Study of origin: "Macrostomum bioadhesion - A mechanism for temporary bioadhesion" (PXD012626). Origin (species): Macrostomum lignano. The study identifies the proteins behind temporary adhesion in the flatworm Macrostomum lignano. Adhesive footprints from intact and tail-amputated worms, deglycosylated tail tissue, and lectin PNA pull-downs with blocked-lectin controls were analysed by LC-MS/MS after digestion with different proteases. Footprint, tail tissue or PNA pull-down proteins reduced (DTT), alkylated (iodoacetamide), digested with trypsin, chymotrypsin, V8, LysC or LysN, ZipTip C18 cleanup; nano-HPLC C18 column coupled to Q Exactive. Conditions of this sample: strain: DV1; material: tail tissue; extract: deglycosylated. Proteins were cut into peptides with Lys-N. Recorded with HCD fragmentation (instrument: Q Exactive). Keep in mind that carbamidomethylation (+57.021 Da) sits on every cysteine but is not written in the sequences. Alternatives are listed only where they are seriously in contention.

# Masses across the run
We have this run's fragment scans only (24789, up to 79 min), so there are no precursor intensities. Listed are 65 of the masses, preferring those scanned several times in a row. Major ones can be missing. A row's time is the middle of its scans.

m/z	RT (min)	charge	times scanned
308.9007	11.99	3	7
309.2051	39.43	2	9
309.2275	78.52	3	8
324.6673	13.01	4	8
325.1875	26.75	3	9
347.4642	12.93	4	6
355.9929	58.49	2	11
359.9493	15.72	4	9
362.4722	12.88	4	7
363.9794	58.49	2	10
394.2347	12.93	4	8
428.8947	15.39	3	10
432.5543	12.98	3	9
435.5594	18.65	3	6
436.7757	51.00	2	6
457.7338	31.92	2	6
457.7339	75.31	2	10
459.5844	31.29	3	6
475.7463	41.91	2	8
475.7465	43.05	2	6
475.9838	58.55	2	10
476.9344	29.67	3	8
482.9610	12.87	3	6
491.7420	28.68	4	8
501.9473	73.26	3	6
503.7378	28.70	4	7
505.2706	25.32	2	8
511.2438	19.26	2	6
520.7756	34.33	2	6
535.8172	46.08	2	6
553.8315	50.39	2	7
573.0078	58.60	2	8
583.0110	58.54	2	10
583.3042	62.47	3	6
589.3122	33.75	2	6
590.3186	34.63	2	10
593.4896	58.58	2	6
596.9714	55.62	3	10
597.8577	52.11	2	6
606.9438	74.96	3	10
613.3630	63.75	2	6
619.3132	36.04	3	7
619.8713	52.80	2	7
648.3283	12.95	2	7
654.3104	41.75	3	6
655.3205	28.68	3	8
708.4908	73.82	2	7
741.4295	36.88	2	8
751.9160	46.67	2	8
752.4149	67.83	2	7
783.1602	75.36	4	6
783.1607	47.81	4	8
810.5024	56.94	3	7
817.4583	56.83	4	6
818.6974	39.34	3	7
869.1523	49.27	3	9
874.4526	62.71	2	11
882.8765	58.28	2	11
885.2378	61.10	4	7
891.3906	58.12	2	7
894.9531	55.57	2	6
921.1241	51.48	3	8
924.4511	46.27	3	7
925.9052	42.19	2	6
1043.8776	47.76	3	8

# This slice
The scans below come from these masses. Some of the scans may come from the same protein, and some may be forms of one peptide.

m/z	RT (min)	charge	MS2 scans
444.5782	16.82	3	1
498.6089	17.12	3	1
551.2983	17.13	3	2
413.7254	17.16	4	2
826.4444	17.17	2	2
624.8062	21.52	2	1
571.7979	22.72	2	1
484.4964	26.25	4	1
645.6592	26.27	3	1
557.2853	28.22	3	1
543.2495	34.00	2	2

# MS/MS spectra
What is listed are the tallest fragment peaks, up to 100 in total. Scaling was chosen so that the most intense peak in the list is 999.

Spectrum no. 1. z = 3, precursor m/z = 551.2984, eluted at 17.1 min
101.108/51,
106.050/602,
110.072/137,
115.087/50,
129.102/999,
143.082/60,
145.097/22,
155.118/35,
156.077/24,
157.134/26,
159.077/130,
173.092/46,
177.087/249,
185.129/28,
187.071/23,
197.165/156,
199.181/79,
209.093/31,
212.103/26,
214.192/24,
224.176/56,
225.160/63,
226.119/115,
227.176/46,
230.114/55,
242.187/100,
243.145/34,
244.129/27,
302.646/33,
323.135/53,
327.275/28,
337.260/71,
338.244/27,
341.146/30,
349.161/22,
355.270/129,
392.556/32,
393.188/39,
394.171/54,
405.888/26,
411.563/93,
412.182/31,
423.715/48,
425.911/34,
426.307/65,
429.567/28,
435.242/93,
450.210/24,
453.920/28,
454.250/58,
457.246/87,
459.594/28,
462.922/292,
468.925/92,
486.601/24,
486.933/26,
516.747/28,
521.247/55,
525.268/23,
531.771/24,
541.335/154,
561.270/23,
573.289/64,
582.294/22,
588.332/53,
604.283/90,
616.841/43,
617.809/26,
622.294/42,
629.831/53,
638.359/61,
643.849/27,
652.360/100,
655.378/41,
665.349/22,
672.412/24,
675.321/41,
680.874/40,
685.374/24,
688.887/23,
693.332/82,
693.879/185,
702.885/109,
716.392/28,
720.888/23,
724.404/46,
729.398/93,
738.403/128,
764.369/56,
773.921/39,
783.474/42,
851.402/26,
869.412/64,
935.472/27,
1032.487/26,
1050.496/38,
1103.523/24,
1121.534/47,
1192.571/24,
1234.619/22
Putative IDs:
* KLIADNKPSAHGATAAS | firm
Protein: FH2 domain-containing protein (A0A1I8GE80)
Explained peaks: 101.11 -> a1, 106.05 -> y1, 110.07 -> imm H, 115.09 -> int. AA-CO, 143.08 -> int. AA, 145.10 -> int. AT-CO, 157.13 -> int. IA-CO, 159.08 -> y2-H2O, 173.09 -> int. AT, 177.09 -> y2, 185.13 -> int. IA, 187.07 -> int. AD, 199.18 -> int. LI-CO, 214.19 -> a2, 224.18 -> b2-H2O, 225.16 -> b2-NH3, 226.12 -> int. ATA-H2O, 227.18 -> int. LI, 230.11 -> y3-H2O, 242.19 -> b2, 243.15 -> int. NK, 244.13 -> int. ATA, 327.28 -> a3, 337.26 -> b3-H2O, 338.24 -> b3-NH3, 355.27 -> b3, 393.19 -> int. PSAH, 426.31 -> b4, 450.21 -> int. PSAHG, 521.25 -> int. PSAHGA, 541.34 -> b5, 588.33 -> b11++, 616.84 -> b12++, 643.85 -> b13-NH3++, 652.36 -> b13++, 655.38 -> b6, 693.88 -> b14-H2O++, 702.89 -> b14++, 729.40 -> b15-H2O++, 738.40 -> b15++, 773.92 -> b16++, 783.47 -> b7, 851.40 -> y10-H2O, 869.41 -> y10

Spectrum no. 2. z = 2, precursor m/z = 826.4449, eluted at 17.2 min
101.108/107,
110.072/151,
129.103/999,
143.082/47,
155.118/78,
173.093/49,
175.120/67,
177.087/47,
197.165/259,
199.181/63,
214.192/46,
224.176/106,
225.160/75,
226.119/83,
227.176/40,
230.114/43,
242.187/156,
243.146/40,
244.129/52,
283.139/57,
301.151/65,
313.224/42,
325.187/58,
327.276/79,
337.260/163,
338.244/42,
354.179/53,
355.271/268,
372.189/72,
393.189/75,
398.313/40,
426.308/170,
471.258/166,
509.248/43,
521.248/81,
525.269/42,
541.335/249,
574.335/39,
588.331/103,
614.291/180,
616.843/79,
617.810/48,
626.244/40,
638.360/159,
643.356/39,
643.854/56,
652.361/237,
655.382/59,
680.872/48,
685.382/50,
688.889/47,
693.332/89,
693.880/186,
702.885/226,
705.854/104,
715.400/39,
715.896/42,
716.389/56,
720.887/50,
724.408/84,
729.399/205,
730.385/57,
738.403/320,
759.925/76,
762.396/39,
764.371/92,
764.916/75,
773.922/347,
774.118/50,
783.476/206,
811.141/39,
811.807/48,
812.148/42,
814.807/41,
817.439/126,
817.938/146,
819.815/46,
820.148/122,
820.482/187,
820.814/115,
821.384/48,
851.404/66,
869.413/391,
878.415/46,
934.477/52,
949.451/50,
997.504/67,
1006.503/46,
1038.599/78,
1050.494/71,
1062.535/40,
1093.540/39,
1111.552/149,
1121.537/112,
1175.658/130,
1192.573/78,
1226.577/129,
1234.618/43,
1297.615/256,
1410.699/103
The same neutral mass as scan 1, at another charge and at about the same time. Recurring here: scan 1's b11++, b12++, b13++, b14++, b15++, b16++, y2 and y10.
Putative IDs:
* KLIADNKPSAHGATAAS | firm
Protein: FH2 domain-containing protein (A0A1I8GE80)
Explained peaks: 101.11 -> a1, 110.07 -> imm H, 143.08 -> int. AA, 173.09 -> int. AT, 177.09 -> y2, 199.18 -> int. LI-CO, 214.19 -> a2, 224.18 -> b2-H2O, 225.16 -> b2-NH3, 226.12 -> int. ATA-H2O, 227.18 -> int. LI, 230.11 -> y3-H2O, 242.19 -> b2, 243.15 -> int. NK, 244.13 -> int. ATA, 301.15 -> int. GATA, 327.28 -> a3, 337.26 -> b3-H2O, 338.24 -> b3-NH3, 355.27 -> b3, 393.19 -> int. PSAH, 398.31 -> a4, 426.31 -> b4, 521.25 -> int. PSAHGA, 541.34 -> b5, 588.33 -> b11++, 614.29 -> y7, 616.84 -> b12++, 643.36 -> b13-H2O++, 643.85 -> b13-H2O++ 13C, 652.36 -> b13++, 655.38 -> b6, 693.88 -> b14-H2O++, 702.89 -> b14++, 705.85 -> y15++, 729.40 -> b15-H2O++, 738.40 -> b15++, 762.40 -> y16++, 764.92 -> b16-H2O++, 773.92 -> b16++, 783.48 -> b7, 817.44 -> p-H2O++, 817.94 -> p-NH3++, 851.40 -> y10-H2O, 869.41 -> y10, 997.50 -> y11, 1038.60 -> b10, 1093.54 -> y12-H2O, 1111.55 -> y12, 1175.66 -> b11, 1226.58 -> y13, 1297.62 -> y14, 1410.70 -> y15

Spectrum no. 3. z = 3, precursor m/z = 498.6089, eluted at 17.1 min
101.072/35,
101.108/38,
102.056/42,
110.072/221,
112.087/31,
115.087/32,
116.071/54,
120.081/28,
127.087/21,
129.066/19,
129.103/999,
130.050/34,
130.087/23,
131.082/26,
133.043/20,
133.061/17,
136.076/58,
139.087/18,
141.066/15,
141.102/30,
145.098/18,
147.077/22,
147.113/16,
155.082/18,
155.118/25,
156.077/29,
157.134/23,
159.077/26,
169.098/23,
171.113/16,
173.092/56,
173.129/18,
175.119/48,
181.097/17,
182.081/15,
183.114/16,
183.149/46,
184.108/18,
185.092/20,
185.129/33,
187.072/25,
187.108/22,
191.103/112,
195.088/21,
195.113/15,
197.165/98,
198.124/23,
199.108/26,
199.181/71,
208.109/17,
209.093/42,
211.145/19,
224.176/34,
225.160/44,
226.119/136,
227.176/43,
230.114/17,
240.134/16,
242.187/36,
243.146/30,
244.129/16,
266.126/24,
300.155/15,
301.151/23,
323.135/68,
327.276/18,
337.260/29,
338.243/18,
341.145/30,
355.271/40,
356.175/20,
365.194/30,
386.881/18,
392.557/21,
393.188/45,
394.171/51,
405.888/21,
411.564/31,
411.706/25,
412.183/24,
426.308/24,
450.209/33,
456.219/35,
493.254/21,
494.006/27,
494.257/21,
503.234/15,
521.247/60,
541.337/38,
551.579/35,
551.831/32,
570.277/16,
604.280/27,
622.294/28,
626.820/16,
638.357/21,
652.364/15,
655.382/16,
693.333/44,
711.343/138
Against scan 1, the neutral mass is about 158.07 Da lighter. The peaks in common include that scan's b2, b3, b4, b5, b6 and b13++. Shifted by that mass: scan 1's y10 to 711.34 (y8 here).
Putative IDs:
* KLIADNKPSAHGATA | firm
Protein: FH2 domain-containing protein (A0A1I8GE80)
Explained peaks: 101.11 -> a1, 110.07 -> imm H, 173.09 -> y2-H2O, 191.10 -> y2, 224.18 -> b2-H2O, 225.16 -> b2-NH3, 230.11 -> int. GAT, 242.19 -> b2, 244.13 -> y3-H2O, 266.13 -> int. AHG, 300.16 -> int. IAD, 301.15 -> y4-H2O, 327.28 -> a3, 337.26 -> b3-H2O, 338.24 -> b3-NH3, 355.27 -> b3, 356.18 -> y8++, 393.19 -> int. PSAH, 411.71 -> y9-NH3++, 426.31 -> b4, 450.21 -> int. PSAHG, 456.22 -> y5, 521.25 -> int. PSAHGA, 541.34 -> b5, 570.28 -> y12++, 626.82 -> y13++, 638.36 -> b6-NH3, 652.36 -> b13++, 655.38 -> b6, 693.33 -> y8-H2O, 711.34 -> y8

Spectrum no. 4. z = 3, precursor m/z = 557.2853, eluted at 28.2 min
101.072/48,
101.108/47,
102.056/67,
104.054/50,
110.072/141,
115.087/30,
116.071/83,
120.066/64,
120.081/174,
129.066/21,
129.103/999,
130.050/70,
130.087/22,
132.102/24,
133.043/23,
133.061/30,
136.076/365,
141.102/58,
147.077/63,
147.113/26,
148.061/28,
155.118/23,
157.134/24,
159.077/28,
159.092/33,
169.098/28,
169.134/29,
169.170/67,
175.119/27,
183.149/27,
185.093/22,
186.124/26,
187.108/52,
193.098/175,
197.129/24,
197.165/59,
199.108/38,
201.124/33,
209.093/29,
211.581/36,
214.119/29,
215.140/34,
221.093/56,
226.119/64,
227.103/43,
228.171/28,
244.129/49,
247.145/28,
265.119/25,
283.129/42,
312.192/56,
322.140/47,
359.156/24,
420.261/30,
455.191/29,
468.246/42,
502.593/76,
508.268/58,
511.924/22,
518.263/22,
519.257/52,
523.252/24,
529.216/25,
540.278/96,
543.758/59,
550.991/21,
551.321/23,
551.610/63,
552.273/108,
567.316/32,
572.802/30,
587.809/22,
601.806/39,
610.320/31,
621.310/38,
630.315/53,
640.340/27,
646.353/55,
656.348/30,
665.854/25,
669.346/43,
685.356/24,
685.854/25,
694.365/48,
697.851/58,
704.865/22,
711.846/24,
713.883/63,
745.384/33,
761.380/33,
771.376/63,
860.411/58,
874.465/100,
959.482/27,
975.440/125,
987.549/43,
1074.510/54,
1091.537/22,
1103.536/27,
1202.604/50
Putative IDs:
* KDDATSRLTDVKGYT | firm
Protein: FH2 domain-containing protein (A0A1I8GE80)
Explained peaks: 101.11 -> a1, 102.06 -> y1-H2O, 120.07 -> y1, 136.08 -> imm Y, 226.12 -> b2-H2O, 227.10 -> b2-NH3, 244.13 -> b2, 265.12 -> y2-H2O, 283.13 -> y2, 322.14 -> y3-H2O, 359.16 -> b3, 468.25 -> y4, 543.76 -> b10-NH3++, 551.61 -> p-NH3+++, 552.27 -> b10++, 567.32 -> y5, 601.81 -> b11++, 656.35 -> y12++, 665.85 -> b12++, 685.36 -> b13-H2O++, 685.85 -> b13-NH3++, 694.37 -> b13++, 704.87 -> y13-H2O++, 771.38 -> y14++, 1103.54 -> b10, 1202.60 -> b11

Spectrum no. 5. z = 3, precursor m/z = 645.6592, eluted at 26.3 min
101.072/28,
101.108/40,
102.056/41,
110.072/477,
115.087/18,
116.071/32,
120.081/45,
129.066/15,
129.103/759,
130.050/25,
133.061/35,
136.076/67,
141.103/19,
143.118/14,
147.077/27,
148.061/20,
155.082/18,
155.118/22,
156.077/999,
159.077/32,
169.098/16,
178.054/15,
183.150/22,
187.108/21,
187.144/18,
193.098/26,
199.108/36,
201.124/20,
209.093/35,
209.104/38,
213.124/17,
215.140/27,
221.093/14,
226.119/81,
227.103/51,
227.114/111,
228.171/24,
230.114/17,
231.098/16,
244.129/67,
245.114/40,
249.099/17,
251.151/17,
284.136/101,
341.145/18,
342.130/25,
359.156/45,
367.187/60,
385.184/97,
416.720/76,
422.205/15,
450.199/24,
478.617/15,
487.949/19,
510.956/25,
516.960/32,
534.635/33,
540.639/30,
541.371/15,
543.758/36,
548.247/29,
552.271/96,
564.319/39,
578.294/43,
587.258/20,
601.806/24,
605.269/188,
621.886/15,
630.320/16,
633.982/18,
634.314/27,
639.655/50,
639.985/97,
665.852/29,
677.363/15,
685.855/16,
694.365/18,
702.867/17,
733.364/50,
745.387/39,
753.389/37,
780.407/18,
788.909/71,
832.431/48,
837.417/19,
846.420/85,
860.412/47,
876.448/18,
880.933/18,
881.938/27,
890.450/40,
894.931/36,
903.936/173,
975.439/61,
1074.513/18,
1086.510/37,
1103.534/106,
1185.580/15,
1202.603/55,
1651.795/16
Against scan 4, the neutral mass is about 265.12 Da heavier. Shared peaks include scan 4's b2, b3, b10, b10++, b11, b11++, b12++ and b13++. Shifted by that mass, divided by the ion's charge: that scan's y1 to 385.18 (y4 here), y2 to 548.25 (y5 here), y4 to 733.36 (y7 here), y5 to 832.43 (y8 here), y12++ to 788.91 (y15++ here).
Putative IDs:
* KDDATSRLTDVKGYTGAH | firm
Protein: FH2 domain-containing protein (A0A1I8GE80)
Explained peaks: 101.07 -> int. GA-CO, 101.11 -> a1, 110.07 -> imm H, 129.07 -> int. GA, 136.08 -> imm Y, 156.08 -> y1, 159.08 -> int. TG, 187.14 -> int. LT-CO, 193.10 -> y4++, 209.10 -> y2-H2O, 215.14 -> int. LT, 221.09 -> int. GY, 226.12 -> b2-H2O, 227.10 -> b2-NH3, 227.11 -> y2, 228.17 -> int. VK, 230.11 -> int. TGA, 244.13 -> b2, 284.14 -> y3, 341.15 -> b3-H2O, 342.13 -> b3-NH3, 359.16 -> b3, 367.19 -> y7++, 385.18 -> y4, 416.72 -> y8++, 543.76 -> b10-NH3++, 548.25 -> y5, 552.27 -> b10++, 587.26 -> y6-H2O, 601.81 -> b11++, 605.27 -> y6, 639.66 -> p-H2O+++, 639.99 -> p-NH3+++, 665.85 -> b12++, 685.86 -> b13-NH3++, 694.37 -> b13++, 702.87 -> y13++, 733.36 -> y7, 753.39 -> y14++, 788.91 -> y15++, 832.43 -> y8, 837.42 -> y16-H2O++, 846.42 -> y16++, 881.94 -> b17-NH3++, 890.45 -> b17++, 894.93 -> y17-H2O++, 903.94 -> y17++, 1086.51 -> b10-NH3, 1103.53 -> b10, 1185.58 -> b11-NH3, 1202.60 -> b11

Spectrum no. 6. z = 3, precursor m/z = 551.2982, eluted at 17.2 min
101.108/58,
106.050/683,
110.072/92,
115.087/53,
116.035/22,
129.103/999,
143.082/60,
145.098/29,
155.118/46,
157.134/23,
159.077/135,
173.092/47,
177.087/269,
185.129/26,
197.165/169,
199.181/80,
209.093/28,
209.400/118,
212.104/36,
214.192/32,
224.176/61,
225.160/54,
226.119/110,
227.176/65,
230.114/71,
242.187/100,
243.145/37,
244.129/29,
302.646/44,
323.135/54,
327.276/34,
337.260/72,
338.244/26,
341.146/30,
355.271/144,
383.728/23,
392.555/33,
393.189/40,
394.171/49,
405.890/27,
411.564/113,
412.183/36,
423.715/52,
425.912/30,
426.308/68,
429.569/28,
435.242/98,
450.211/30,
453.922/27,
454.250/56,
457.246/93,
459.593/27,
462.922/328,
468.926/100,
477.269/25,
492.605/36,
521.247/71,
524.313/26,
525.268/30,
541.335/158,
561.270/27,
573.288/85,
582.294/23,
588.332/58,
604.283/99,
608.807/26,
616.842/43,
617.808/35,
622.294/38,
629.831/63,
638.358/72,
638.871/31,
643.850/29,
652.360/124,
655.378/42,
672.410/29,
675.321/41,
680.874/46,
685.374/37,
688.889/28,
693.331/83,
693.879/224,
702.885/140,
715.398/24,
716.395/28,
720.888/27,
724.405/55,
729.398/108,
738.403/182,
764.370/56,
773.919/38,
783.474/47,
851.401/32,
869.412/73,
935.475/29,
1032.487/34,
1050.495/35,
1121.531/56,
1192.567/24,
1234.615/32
The same precursor as scan 1 and at about the same time. Shared peaks include scan 1's b12++, b13++, b14++, b15++, b16++, y1, y2 and y10.
Putative IDs:
* KLIADNKPSAHGATAAS | firm
Protein: FH2 domain-containing protein (A0A1I8GE80)
Explained peaks: 101.11 -> a1, 106.05 -> y1, 110.07 -> imm H, 115.09 -> int. AA-CO, 143.08 -> int. AA, 145.10 -> int. AT-CO, 157.13 -> int. IA-CO, 159.08 -> y2-H2O, 173.09 -> int. AT, 177.09 -> y2, 185.13 -> int. IA, 199.18 -> int. LI-CO, 214.19 -> a2, 224.18 -> b2-H2O, 225.16 -> b2-NH3, 226.12 -> int. ATA-H2O, 227.18 -> int. LI, 230.11 -> y3-H2O, 242.19 -> b2, 243.15 -> int. NK, 244.13 -> int. ATA, 327.28 -> a3, 337.26 -> b3-H2O, 338.24 -> b3-NH3, 355.27 -> b3, 383.73 -> b7-NH3++, 393.19 -> int. PSAH, 426.31 -> b4, 450.21 -> int. PSAHG, 521.25 -> int. PSAHGA, 524.31 -> b5-NH3, 541.34 -> b5, 588.33 -> b11++, 616.84 -> b12++, 638.36 -> b6-NH3, 643.85 -> b13-NH3++, 652.36 -> b13++, 655.38 -> b6, 693.88 -> b14-H2O++, 702.89 -> b14++, 729.40 -> b15-H2O++, 738.40 -> b15++, 773.92 -> b16++, 783.47 -> b7, 851.40 -> y10-H2O, 869.41 -> y10

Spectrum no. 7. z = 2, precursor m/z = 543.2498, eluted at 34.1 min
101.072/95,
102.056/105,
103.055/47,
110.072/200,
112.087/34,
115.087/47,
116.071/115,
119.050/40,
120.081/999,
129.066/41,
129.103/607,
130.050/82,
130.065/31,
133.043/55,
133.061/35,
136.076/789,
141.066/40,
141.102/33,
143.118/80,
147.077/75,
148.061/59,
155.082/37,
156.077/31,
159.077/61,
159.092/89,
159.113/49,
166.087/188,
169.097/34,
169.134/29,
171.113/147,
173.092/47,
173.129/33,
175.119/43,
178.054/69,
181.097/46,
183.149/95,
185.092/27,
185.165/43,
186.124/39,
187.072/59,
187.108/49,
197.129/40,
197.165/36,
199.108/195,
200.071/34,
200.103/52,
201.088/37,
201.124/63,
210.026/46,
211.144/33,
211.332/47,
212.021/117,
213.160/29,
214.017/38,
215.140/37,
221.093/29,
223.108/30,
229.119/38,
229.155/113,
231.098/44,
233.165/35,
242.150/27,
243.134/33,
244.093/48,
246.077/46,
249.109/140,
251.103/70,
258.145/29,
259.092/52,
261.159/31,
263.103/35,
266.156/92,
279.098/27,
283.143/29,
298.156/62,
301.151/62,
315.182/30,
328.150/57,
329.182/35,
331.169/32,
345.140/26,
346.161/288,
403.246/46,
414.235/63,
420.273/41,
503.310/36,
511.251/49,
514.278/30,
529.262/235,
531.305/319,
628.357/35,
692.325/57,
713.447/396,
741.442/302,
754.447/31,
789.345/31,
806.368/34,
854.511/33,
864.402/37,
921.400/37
Putative IDs:
* KGDLDYNNF | good
Protein: FH2 domain-containing protein (A0A1I8GE80)
Explained peaks: 120.08 -> imm F, 136.08 -> imm Y, 166.09 -> y1, 169.10 -> b2-NH3, 186.12 -> b2, 199.11 -> b4-NH3++, 263.10 -> y2-NH3, 283.14 -> b3-H2O, 301.15 -> b3, 414.24 -> b4, 511.25 -> b5-H2O, 529.26 -> b5, 692.33 -> b6, 789.35 -> b7-NH3, 806.37 -> b7

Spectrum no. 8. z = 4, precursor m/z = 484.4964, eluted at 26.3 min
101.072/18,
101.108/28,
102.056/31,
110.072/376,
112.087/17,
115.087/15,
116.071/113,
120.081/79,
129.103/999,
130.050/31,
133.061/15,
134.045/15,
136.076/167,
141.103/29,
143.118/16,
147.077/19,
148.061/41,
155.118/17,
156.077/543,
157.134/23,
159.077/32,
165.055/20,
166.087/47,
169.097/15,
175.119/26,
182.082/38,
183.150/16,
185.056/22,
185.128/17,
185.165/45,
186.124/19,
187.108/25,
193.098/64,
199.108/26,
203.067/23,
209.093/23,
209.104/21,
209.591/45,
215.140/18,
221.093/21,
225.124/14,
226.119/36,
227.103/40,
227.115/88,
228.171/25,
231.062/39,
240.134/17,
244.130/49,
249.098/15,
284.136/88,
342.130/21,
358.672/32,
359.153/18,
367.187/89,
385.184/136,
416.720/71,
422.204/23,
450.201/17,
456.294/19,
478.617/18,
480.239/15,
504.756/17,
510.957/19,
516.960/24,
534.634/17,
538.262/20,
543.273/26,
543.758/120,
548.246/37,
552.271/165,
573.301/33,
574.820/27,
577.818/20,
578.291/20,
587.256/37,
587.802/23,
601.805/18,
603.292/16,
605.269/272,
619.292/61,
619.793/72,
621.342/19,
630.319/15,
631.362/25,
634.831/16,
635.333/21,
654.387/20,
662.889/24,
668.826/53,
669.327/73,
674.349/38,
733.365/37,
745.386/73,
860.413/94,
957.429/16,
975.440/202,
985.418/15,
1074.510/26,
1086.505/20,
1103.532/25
Same neutral mass as scan 5, at another charge and at about the same time. The peaks in common include scan 5's y3, y4, y4++, y5, y6, y7, y7++ and y8++.
Putative IDs:
* KDDATSRLTDVKGYTGAH | firm
Protein: FH2 domain-containing protein (A0A1I8GE80)
Explained peaks: 101.11 -> a1, 110.07 -> imm H, 112.09 -> imm R-NH3, 136.08 -> imm Y, 156.08 -> y1, 159.08 -> int. TG, 186.12 -> int. KG, 193.10 -> y4++, 203.07 -> int. DD-CO, 209.10 -> y2-H2O, 215.14 -> int. LT, 221.09 -> int. GY, 226.12 -> b2-H2O, 227.10 -> b2-NH3, 227.12 -> y2, 228.17 -> int. VK, 231.06 -> int. DD, 244.13 -> b2, 284.14 -> y3, 342.13 -> b3-NH3, 358.67 -> y7-NH3++, 359.15 -> b3, 367.19 -> y7++, 385.18 -> y4, 416.72 -> y8++, 480.24 -> p-NH3++++, 543.76 -> b10-NH3++, 548.25 -> y5, 552.27 -> b10++, 587.26 -> y6-H2O, 601.81 -> b11++, 605.27 -> y6, 733.37 -> y7, 1086.51 -> b10-NH3, 1103.53 -> b10

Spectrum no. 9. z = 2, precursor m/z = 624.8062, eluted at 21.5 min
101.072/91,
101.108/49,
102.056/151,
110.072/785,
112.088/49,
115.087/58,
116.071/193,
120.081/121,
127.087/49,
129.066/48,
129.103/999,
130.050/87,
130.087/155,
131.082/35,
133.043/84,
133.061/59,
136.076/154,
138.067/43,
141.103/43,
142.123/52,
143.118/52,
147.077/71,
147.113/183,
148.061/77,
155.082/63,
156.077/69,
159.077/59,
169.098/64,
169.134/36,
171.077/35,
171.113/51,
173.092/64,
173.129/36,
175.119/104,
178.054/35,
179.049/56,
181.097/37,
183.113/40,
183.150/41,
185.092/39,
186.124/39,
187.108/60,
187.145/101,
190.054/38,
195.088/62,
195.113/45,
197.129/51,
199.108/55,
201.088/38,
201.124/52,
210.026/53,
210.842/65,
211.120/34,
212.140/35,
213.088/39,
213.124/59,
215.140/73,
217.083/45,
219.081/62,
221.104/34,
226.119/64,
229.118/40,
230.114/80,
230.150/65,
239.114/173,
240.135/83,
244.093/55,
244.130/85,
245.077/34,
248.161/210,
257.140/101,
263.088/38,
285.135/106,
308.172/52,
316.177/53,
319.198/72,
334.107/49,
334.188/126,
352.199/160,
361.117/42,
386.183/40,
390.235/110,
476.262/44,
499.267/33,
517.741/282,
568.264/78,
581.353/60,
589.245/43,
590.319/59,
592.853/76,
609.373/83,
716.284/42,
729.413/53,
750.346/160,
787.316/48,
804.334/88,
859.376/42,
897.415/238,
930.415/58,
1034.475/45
Putative IDs:
* ITHFCAEAATK | firm
Protein: FH2 domain-containing protein (A0A1I8GE80)
Explained peaks: 101.11 -> imm K, 102.06 -> imm E, 110.07 -> imm H, 120.08 -> imm F, 129.10 -> y1-H2O, 130.09 -> y1-NH3, 133.04 -> imm C(cam), 147.11 -> y1, 187.15 -> a2, 197.13 -> b2-H2O, 215.14 -> b2, 226.12 -> int. AAT-H2O, 230.15 -> y2-H2O, 244.13 -> int. AAT, 248.16 -> y2, 319.20 -> y3, 334.19 -> b3-H2O, 352.20 -> b3, 361.12 -> int. CAE, 386.18 -> int. THF, 390.24 -> y4, 499.27 -> b4, 517.74 -> y9++, 568.26 -> y10++, 590.32 -> y6, 750.35 -> y7, 859.38 -> b7, 897.42 -> y8, 930.42 -> b8, 1034.48 -> y9

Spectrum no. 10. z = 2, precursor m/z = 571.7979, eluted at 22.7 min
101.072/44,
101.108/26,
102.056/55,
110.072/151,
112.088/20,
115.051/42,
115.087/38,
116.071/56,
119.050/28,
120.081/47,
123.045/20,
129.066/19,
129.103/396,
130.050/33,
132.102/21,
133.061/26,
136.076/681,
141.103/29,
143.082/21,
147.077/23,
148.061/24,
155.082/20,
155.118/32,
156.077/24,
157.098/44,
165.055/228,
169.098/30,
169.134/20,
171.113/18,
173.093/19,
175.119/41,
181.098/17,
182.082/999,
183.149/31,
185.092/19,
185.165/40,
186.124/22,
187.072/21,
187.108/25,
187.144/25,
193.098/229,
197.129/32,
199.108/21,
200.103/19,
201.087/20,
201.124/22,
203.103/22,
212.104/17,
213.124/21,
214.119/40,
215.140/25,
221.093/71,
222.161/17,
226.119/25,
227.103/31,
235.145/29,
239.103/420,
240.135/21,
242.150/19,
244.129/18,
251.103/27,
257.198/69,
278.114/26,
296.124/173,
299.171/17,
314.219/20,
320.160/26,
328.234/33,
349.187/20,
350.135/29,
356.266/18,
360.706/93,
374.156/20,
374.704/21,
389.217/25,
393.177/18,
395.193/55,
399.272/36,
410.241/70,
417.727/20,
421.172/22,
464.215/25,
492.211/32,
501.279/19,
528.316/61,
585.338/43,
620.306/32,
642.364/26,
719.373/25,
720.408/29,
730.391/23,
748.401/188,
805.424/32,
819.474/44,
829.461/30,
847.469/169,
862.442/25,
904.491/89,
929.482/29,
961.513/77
Putative IDs:
* KKAAEGYVGGY | firm
Protein: FH2 domain-containing protein (A0A1I8GE80)
Explained peaks: 101.11 -> a1, 102.06 -> imm E, 115.05 -> int. GG, 115.09 -> int. AA-CO, 129.10 -> int. VG-CO, 136.08 -> imm Y, 143.08 -> int. AA, 157.10 -> int. VG, 173.09 -> int. AE-CO, 182.08 -> y1, 187.07 -> int. EG, 201.09 -> int. AE, 214.12 -> int. VGG, 221.09 -> y2-H2O, 239.10 -> y2, 257.20 -> b2, 278.11 -> y3-H2O, 296.12 -> y3, 320.16 -> int. GYV, 328.23 -> b3, 350.14 -> int. EGY, 374.70 -> b7++, 395.19 -> y4, 399.27 -> b4, 421.17 -> int. AEGY, 528.32 -> b5, 585.34 -> b6, 720.41 -> a7, 730.39 -> b7-H2O, 748.40 -> b7, 819.47 -> a8, 829.46 -> b8-H2O, 847.47 -> b8, 904.49 -> b9, 961.51 -> b10

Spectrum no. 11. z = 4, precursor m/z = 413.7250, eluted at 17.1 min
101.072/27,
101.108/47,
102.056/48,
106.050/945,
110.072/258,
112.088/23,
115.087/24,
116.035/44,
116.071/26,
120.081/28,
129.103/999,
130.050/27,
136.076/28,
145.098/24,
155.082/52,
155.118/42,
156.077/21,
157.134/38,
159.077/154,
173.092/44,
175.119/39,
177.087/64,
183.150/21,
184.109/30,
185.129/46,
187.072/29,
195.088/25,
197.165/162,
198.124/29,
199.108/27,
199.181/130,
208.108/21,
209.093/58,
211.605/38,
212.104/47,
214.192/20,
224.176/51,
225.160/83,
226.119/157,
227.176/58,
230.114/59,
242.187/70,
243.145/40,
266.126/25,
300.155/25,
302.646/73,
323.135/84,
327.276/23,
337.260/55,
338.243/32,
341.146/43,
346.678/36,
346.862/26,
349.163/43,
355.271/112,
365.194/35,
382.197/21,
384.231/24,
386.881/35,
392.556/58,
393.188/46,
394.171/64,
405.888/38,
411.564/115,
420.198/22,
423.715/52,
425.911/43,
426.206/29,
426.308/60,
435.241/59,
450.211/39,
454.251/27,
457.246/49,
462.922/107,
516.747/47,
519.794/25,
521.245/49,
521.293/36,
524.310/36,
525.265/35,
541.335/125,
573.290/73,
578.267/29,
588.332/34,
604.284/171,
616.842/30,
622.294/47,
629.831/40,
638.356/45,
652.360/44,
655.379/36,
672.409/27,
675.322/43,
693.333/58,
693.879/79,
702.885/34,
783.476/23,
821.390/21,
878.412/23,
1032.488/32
Same neutral mass as scan 6, in a different charge state and at about the same time. The peaks in common include scan 6's b6, b7, b11++, b12++, b13++, b14++, y1 and y2.
Putative IDs:
* KLIADNKPSAHGATAAS | firm
Protein: FH2 domain-containing protein (A0A1I8GE80)
Explained peaks: 101.11 -> a1, 106.05 -> y1, 110.07 -> imm H, 145.10 -> int. AT-CO, 155.08 -> int. AT-H2O, 157.13 -> int. IA-CO, 159.08 -> y2-H2O, 173.09 -> int. AT, 177.09 -> y2, 185.13 -> int. IA, 187.07 -> int. AD, 195.09 -> int. HG, 199.18 -> int. LI-CO, 214.19 -> a2, 224.18 -> b2-H2O, 225.16 -> b2-NH3, 227.18 -> int. LI, 230.11 -> y3-H2O, 242.19 -> b2, 243.15 -> int. NK, 266.13 -> int. AHG, 300.16 -> int. IAD, 327.28 -> a3, 337.26 -> b3-H2O, 338.24 -> b3-NH3, 355.27 -> b3, 392.56 -> b11+++, 393.19 -> int. PSAH, 411.56 -> b12+++, 426.21 -> y10-H2O++, 426.31 -> b4, 435.24 -> b13+++, 450.21 -> int. PSAHG, 521.25 -> int. PSAHGA, 524.31 -> b5-NH3, 541.34 -> b5, 588.33 -> b11++, 616.84 -> b12++, 638.36 -> b6-NH3, 652.36 -> b13++, 655.38 -> b6, 693.88 -> b14-H2O++, 702.89 -> b14++, 783.48 -> b7

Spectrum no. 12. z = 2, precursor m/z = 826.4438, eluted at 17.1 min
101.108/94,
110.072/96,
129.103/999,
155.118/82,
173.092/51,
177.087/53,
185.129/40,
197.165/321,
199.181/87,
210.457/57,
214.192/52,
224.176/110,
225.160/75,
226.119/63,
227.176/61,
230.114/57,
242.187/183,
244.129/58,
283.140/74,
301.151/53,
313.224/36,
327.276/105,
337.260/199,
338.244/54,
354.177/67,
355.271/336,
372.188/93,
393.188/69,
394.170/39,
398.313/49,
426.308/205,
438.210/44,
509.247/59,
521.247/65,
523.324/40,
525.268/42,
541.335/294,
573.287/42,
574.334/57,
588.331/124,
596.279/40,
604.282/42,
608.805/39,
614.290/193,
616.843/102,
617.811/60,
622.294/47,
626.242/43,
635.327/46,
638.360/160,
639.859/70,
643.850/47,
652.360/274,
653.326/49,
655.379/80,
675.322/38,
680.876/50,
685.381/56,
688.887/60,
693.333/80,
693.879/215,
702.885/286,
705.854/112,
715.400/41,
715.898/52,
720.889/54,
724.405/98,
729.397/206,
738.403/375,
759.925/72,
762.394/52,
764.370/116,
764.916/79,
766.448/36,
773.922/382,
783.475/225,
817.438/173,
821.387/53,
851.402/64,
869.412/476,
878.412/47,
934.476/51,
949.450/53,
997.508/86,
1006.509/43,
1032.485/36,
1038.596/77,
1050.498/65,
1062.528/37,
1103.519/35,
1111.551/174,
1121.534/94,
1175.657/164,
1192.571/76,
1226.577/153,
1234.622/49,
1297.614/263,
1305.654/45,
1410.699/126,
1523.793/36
Same neutral mass as scan 6, in a different charge state and at about the same time. Recurring here: scan 6's b11++, b12++, b13++, b14++, b15++, b16++, y2 and y10.
Putative IDs:
* KLIADNKPSAHGATAAS | firm
Protein: FH2 domain-containing protein (A0A1I8GE80)
Explained peaks: 101.11 -> a1, 110.07 -> imm H, 173.09 -> int. AT, 177.09 -> y2, 185.13 -> int. IA, 199.18 -> int. LI-CO, 214.19 -> a2, 224.18 -> b2-H2O, 225.16 -> b2-NH3, 226.12 -> int. ATA-H2O, 227.18 -> int. LI, 230.11 -> y3-H2O, 242.19 -> b2, 244.13 -> int. ATA, 301.15 -> int. GATA, 327.28 -> a3, 337.26 -> b3-H2O, 338.24 -> b3-NH3, 355.27 -> b3, 393.19 -> int. PSAH, 398.31 -> a4, 426.31 -> b4, 521.25 -> int. PSAHGA, 523.32 -> b5-H2O, 541.34 -> b5, 588.33 -> b11++, 596.28 -> y7-H2O, 614.29 -> y7, 616.84 -> b12++, 643.85 -> b13-NH3++, 652.36 -> b13++, 655.38 -> b6, 693.88 -> b14-H2O++, 702.89 -> b14++, 705.85 -> y15++, 729.40 -> b15-H2O++, 738.40 -> b15++, 762.39 -> y16++, 764.92 -> b16-H2O++, 766.45 -> b7-NH3, 773.92 -> b16++, 783.48 -> b7, 817.44 -> p-H2O++, 851.40 -> y10-H2O, 869.41 -> y10, 997.51 -> y11, 1038.60 -> b10, 1111.55 -> y12, 1175.66 -> b11, 1226.58 -> y13, 1297.61 -> y14, 1410.70 -> y15, 1523.79 -> y16

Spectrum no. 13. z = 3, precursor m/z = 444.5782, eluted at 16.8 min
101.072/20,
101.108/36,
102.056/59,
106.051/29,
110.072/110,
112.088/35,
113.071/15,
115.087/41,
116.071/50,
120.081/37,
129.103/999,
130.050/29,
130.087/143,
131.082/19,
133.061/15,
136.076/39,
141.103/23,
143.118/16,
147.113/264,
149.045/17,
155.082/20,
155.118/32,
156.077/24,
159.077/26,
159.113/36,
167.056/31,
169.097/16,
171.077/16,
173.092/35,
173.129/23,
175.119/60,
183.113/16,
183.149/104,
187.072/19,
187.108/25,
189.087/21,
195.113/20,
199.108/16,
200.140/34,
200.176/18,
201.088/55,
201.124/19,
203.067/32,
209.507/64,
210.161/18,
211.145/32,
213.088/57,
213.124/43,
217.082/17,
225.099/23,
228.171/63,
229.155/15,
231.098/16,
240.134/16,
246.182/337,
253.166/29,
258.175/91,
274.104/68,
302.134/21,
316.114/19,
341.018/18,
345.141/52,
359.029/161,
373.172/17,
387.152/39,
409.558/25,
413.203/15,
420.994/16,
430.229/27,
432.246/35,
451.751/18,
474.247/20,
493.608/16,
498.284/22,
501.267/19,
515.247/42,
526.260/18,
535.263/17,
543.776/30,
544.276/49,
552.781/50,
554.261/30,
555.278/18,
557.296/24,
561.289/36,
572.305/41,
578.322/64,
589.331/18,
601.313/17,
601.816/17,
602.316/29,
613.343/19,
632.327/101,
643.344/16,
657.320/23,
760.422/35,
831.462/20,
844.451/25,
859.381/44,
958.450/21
Putative IDs:
* KVSDAAKAEADVK | firm
Protein: FH2 domain-containing protein (A0A1I8GE80)
Explained peaks: 101.11 -> a1, 102.06 -> imm E, 129.10 -> y1-H2O, 130.09 -> y1-NH3, 147.11 -> y1, 200.18 -> a2, 210.16 -> b2-H2O, 211.15 -> b2-NH3, 228.17 -> b2, 229.16 -> y2-NH3, 246.18 -> y2, 274.10 -> int. SDA, 302.13 -> int. VSD, 316.11 -> int. EAD, 345.14 -> int. SDAA, 373.17 -> int. VSDA, 387.15 -> int. AEAD, 413.20 -> b4-NH3, 430.23 -> b4, 432.25 -> y4, 451.75 -> y9++, 501.27 -> b5, 535.26 -> b11-NH3++, 543.78 -> b11++, 552.78 -> y11++, 555.28 -> b6-NH3, 561.29 -> y5, 572.31 -> b6, 602.32 -> y12++, 632.33 -> y6, 760.42 -> y7, 831.46 -> y8

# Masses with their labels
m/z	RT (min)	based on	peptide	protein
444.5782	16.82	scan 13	KVSDAAKAEADVK	FH2 domain-containing protein (A0A1I8GE80)
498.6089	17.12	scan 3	KLIADNKPSAHGATA	FH2 domain-containing protein (A0A1I8GE80)
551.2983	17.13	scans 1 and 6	KLIADNKPSAHGATAAS	FH2 domain-containing protein (A0A1I8GE80)
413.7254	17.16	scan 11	KLIADNKPSAHGATAAS	FH2 domain-containing protein (A0A1I8GE80)
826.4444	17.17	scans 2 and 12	KLIADNKPSAHGATAAS	FH2 domain-containing protein (A0A1I8GE80)
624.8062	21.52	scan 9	ITHFCAEAATK	FH2 domain-containing protein (A0A1I8GE80)
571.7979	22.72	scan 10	KKAAEGYVGGY	FH2 domain-containing protein (A0A1I8GE80)
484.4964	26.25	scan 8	KDDATSRLTDVKGYTGAH	FH2 domain-containing protein (A0A1I8GE80)
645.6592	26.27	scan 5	KDDATSRLTDVKGYTGAH	FH2 domain-containing protein (A0A1I8GE80)
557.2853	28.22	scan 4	KDDATSRLTDVKGYT	FH2 domain-containing protein (A0A1I8GE80)
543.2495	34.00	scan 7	KGDLDYNNF	FH2 domain-containing protein (A0A1I8GE80)

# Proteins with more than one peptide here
- Scans 1, 2, 3, 4, 5, 6, 7, 8, 9, 10, 11, 12 and 13: 8 peptides of FH2 domain-containing protein (A0A1I8GE80). These scans cover residues 436-444, 448-458, 460-507 and 530-540 of its 549 residues.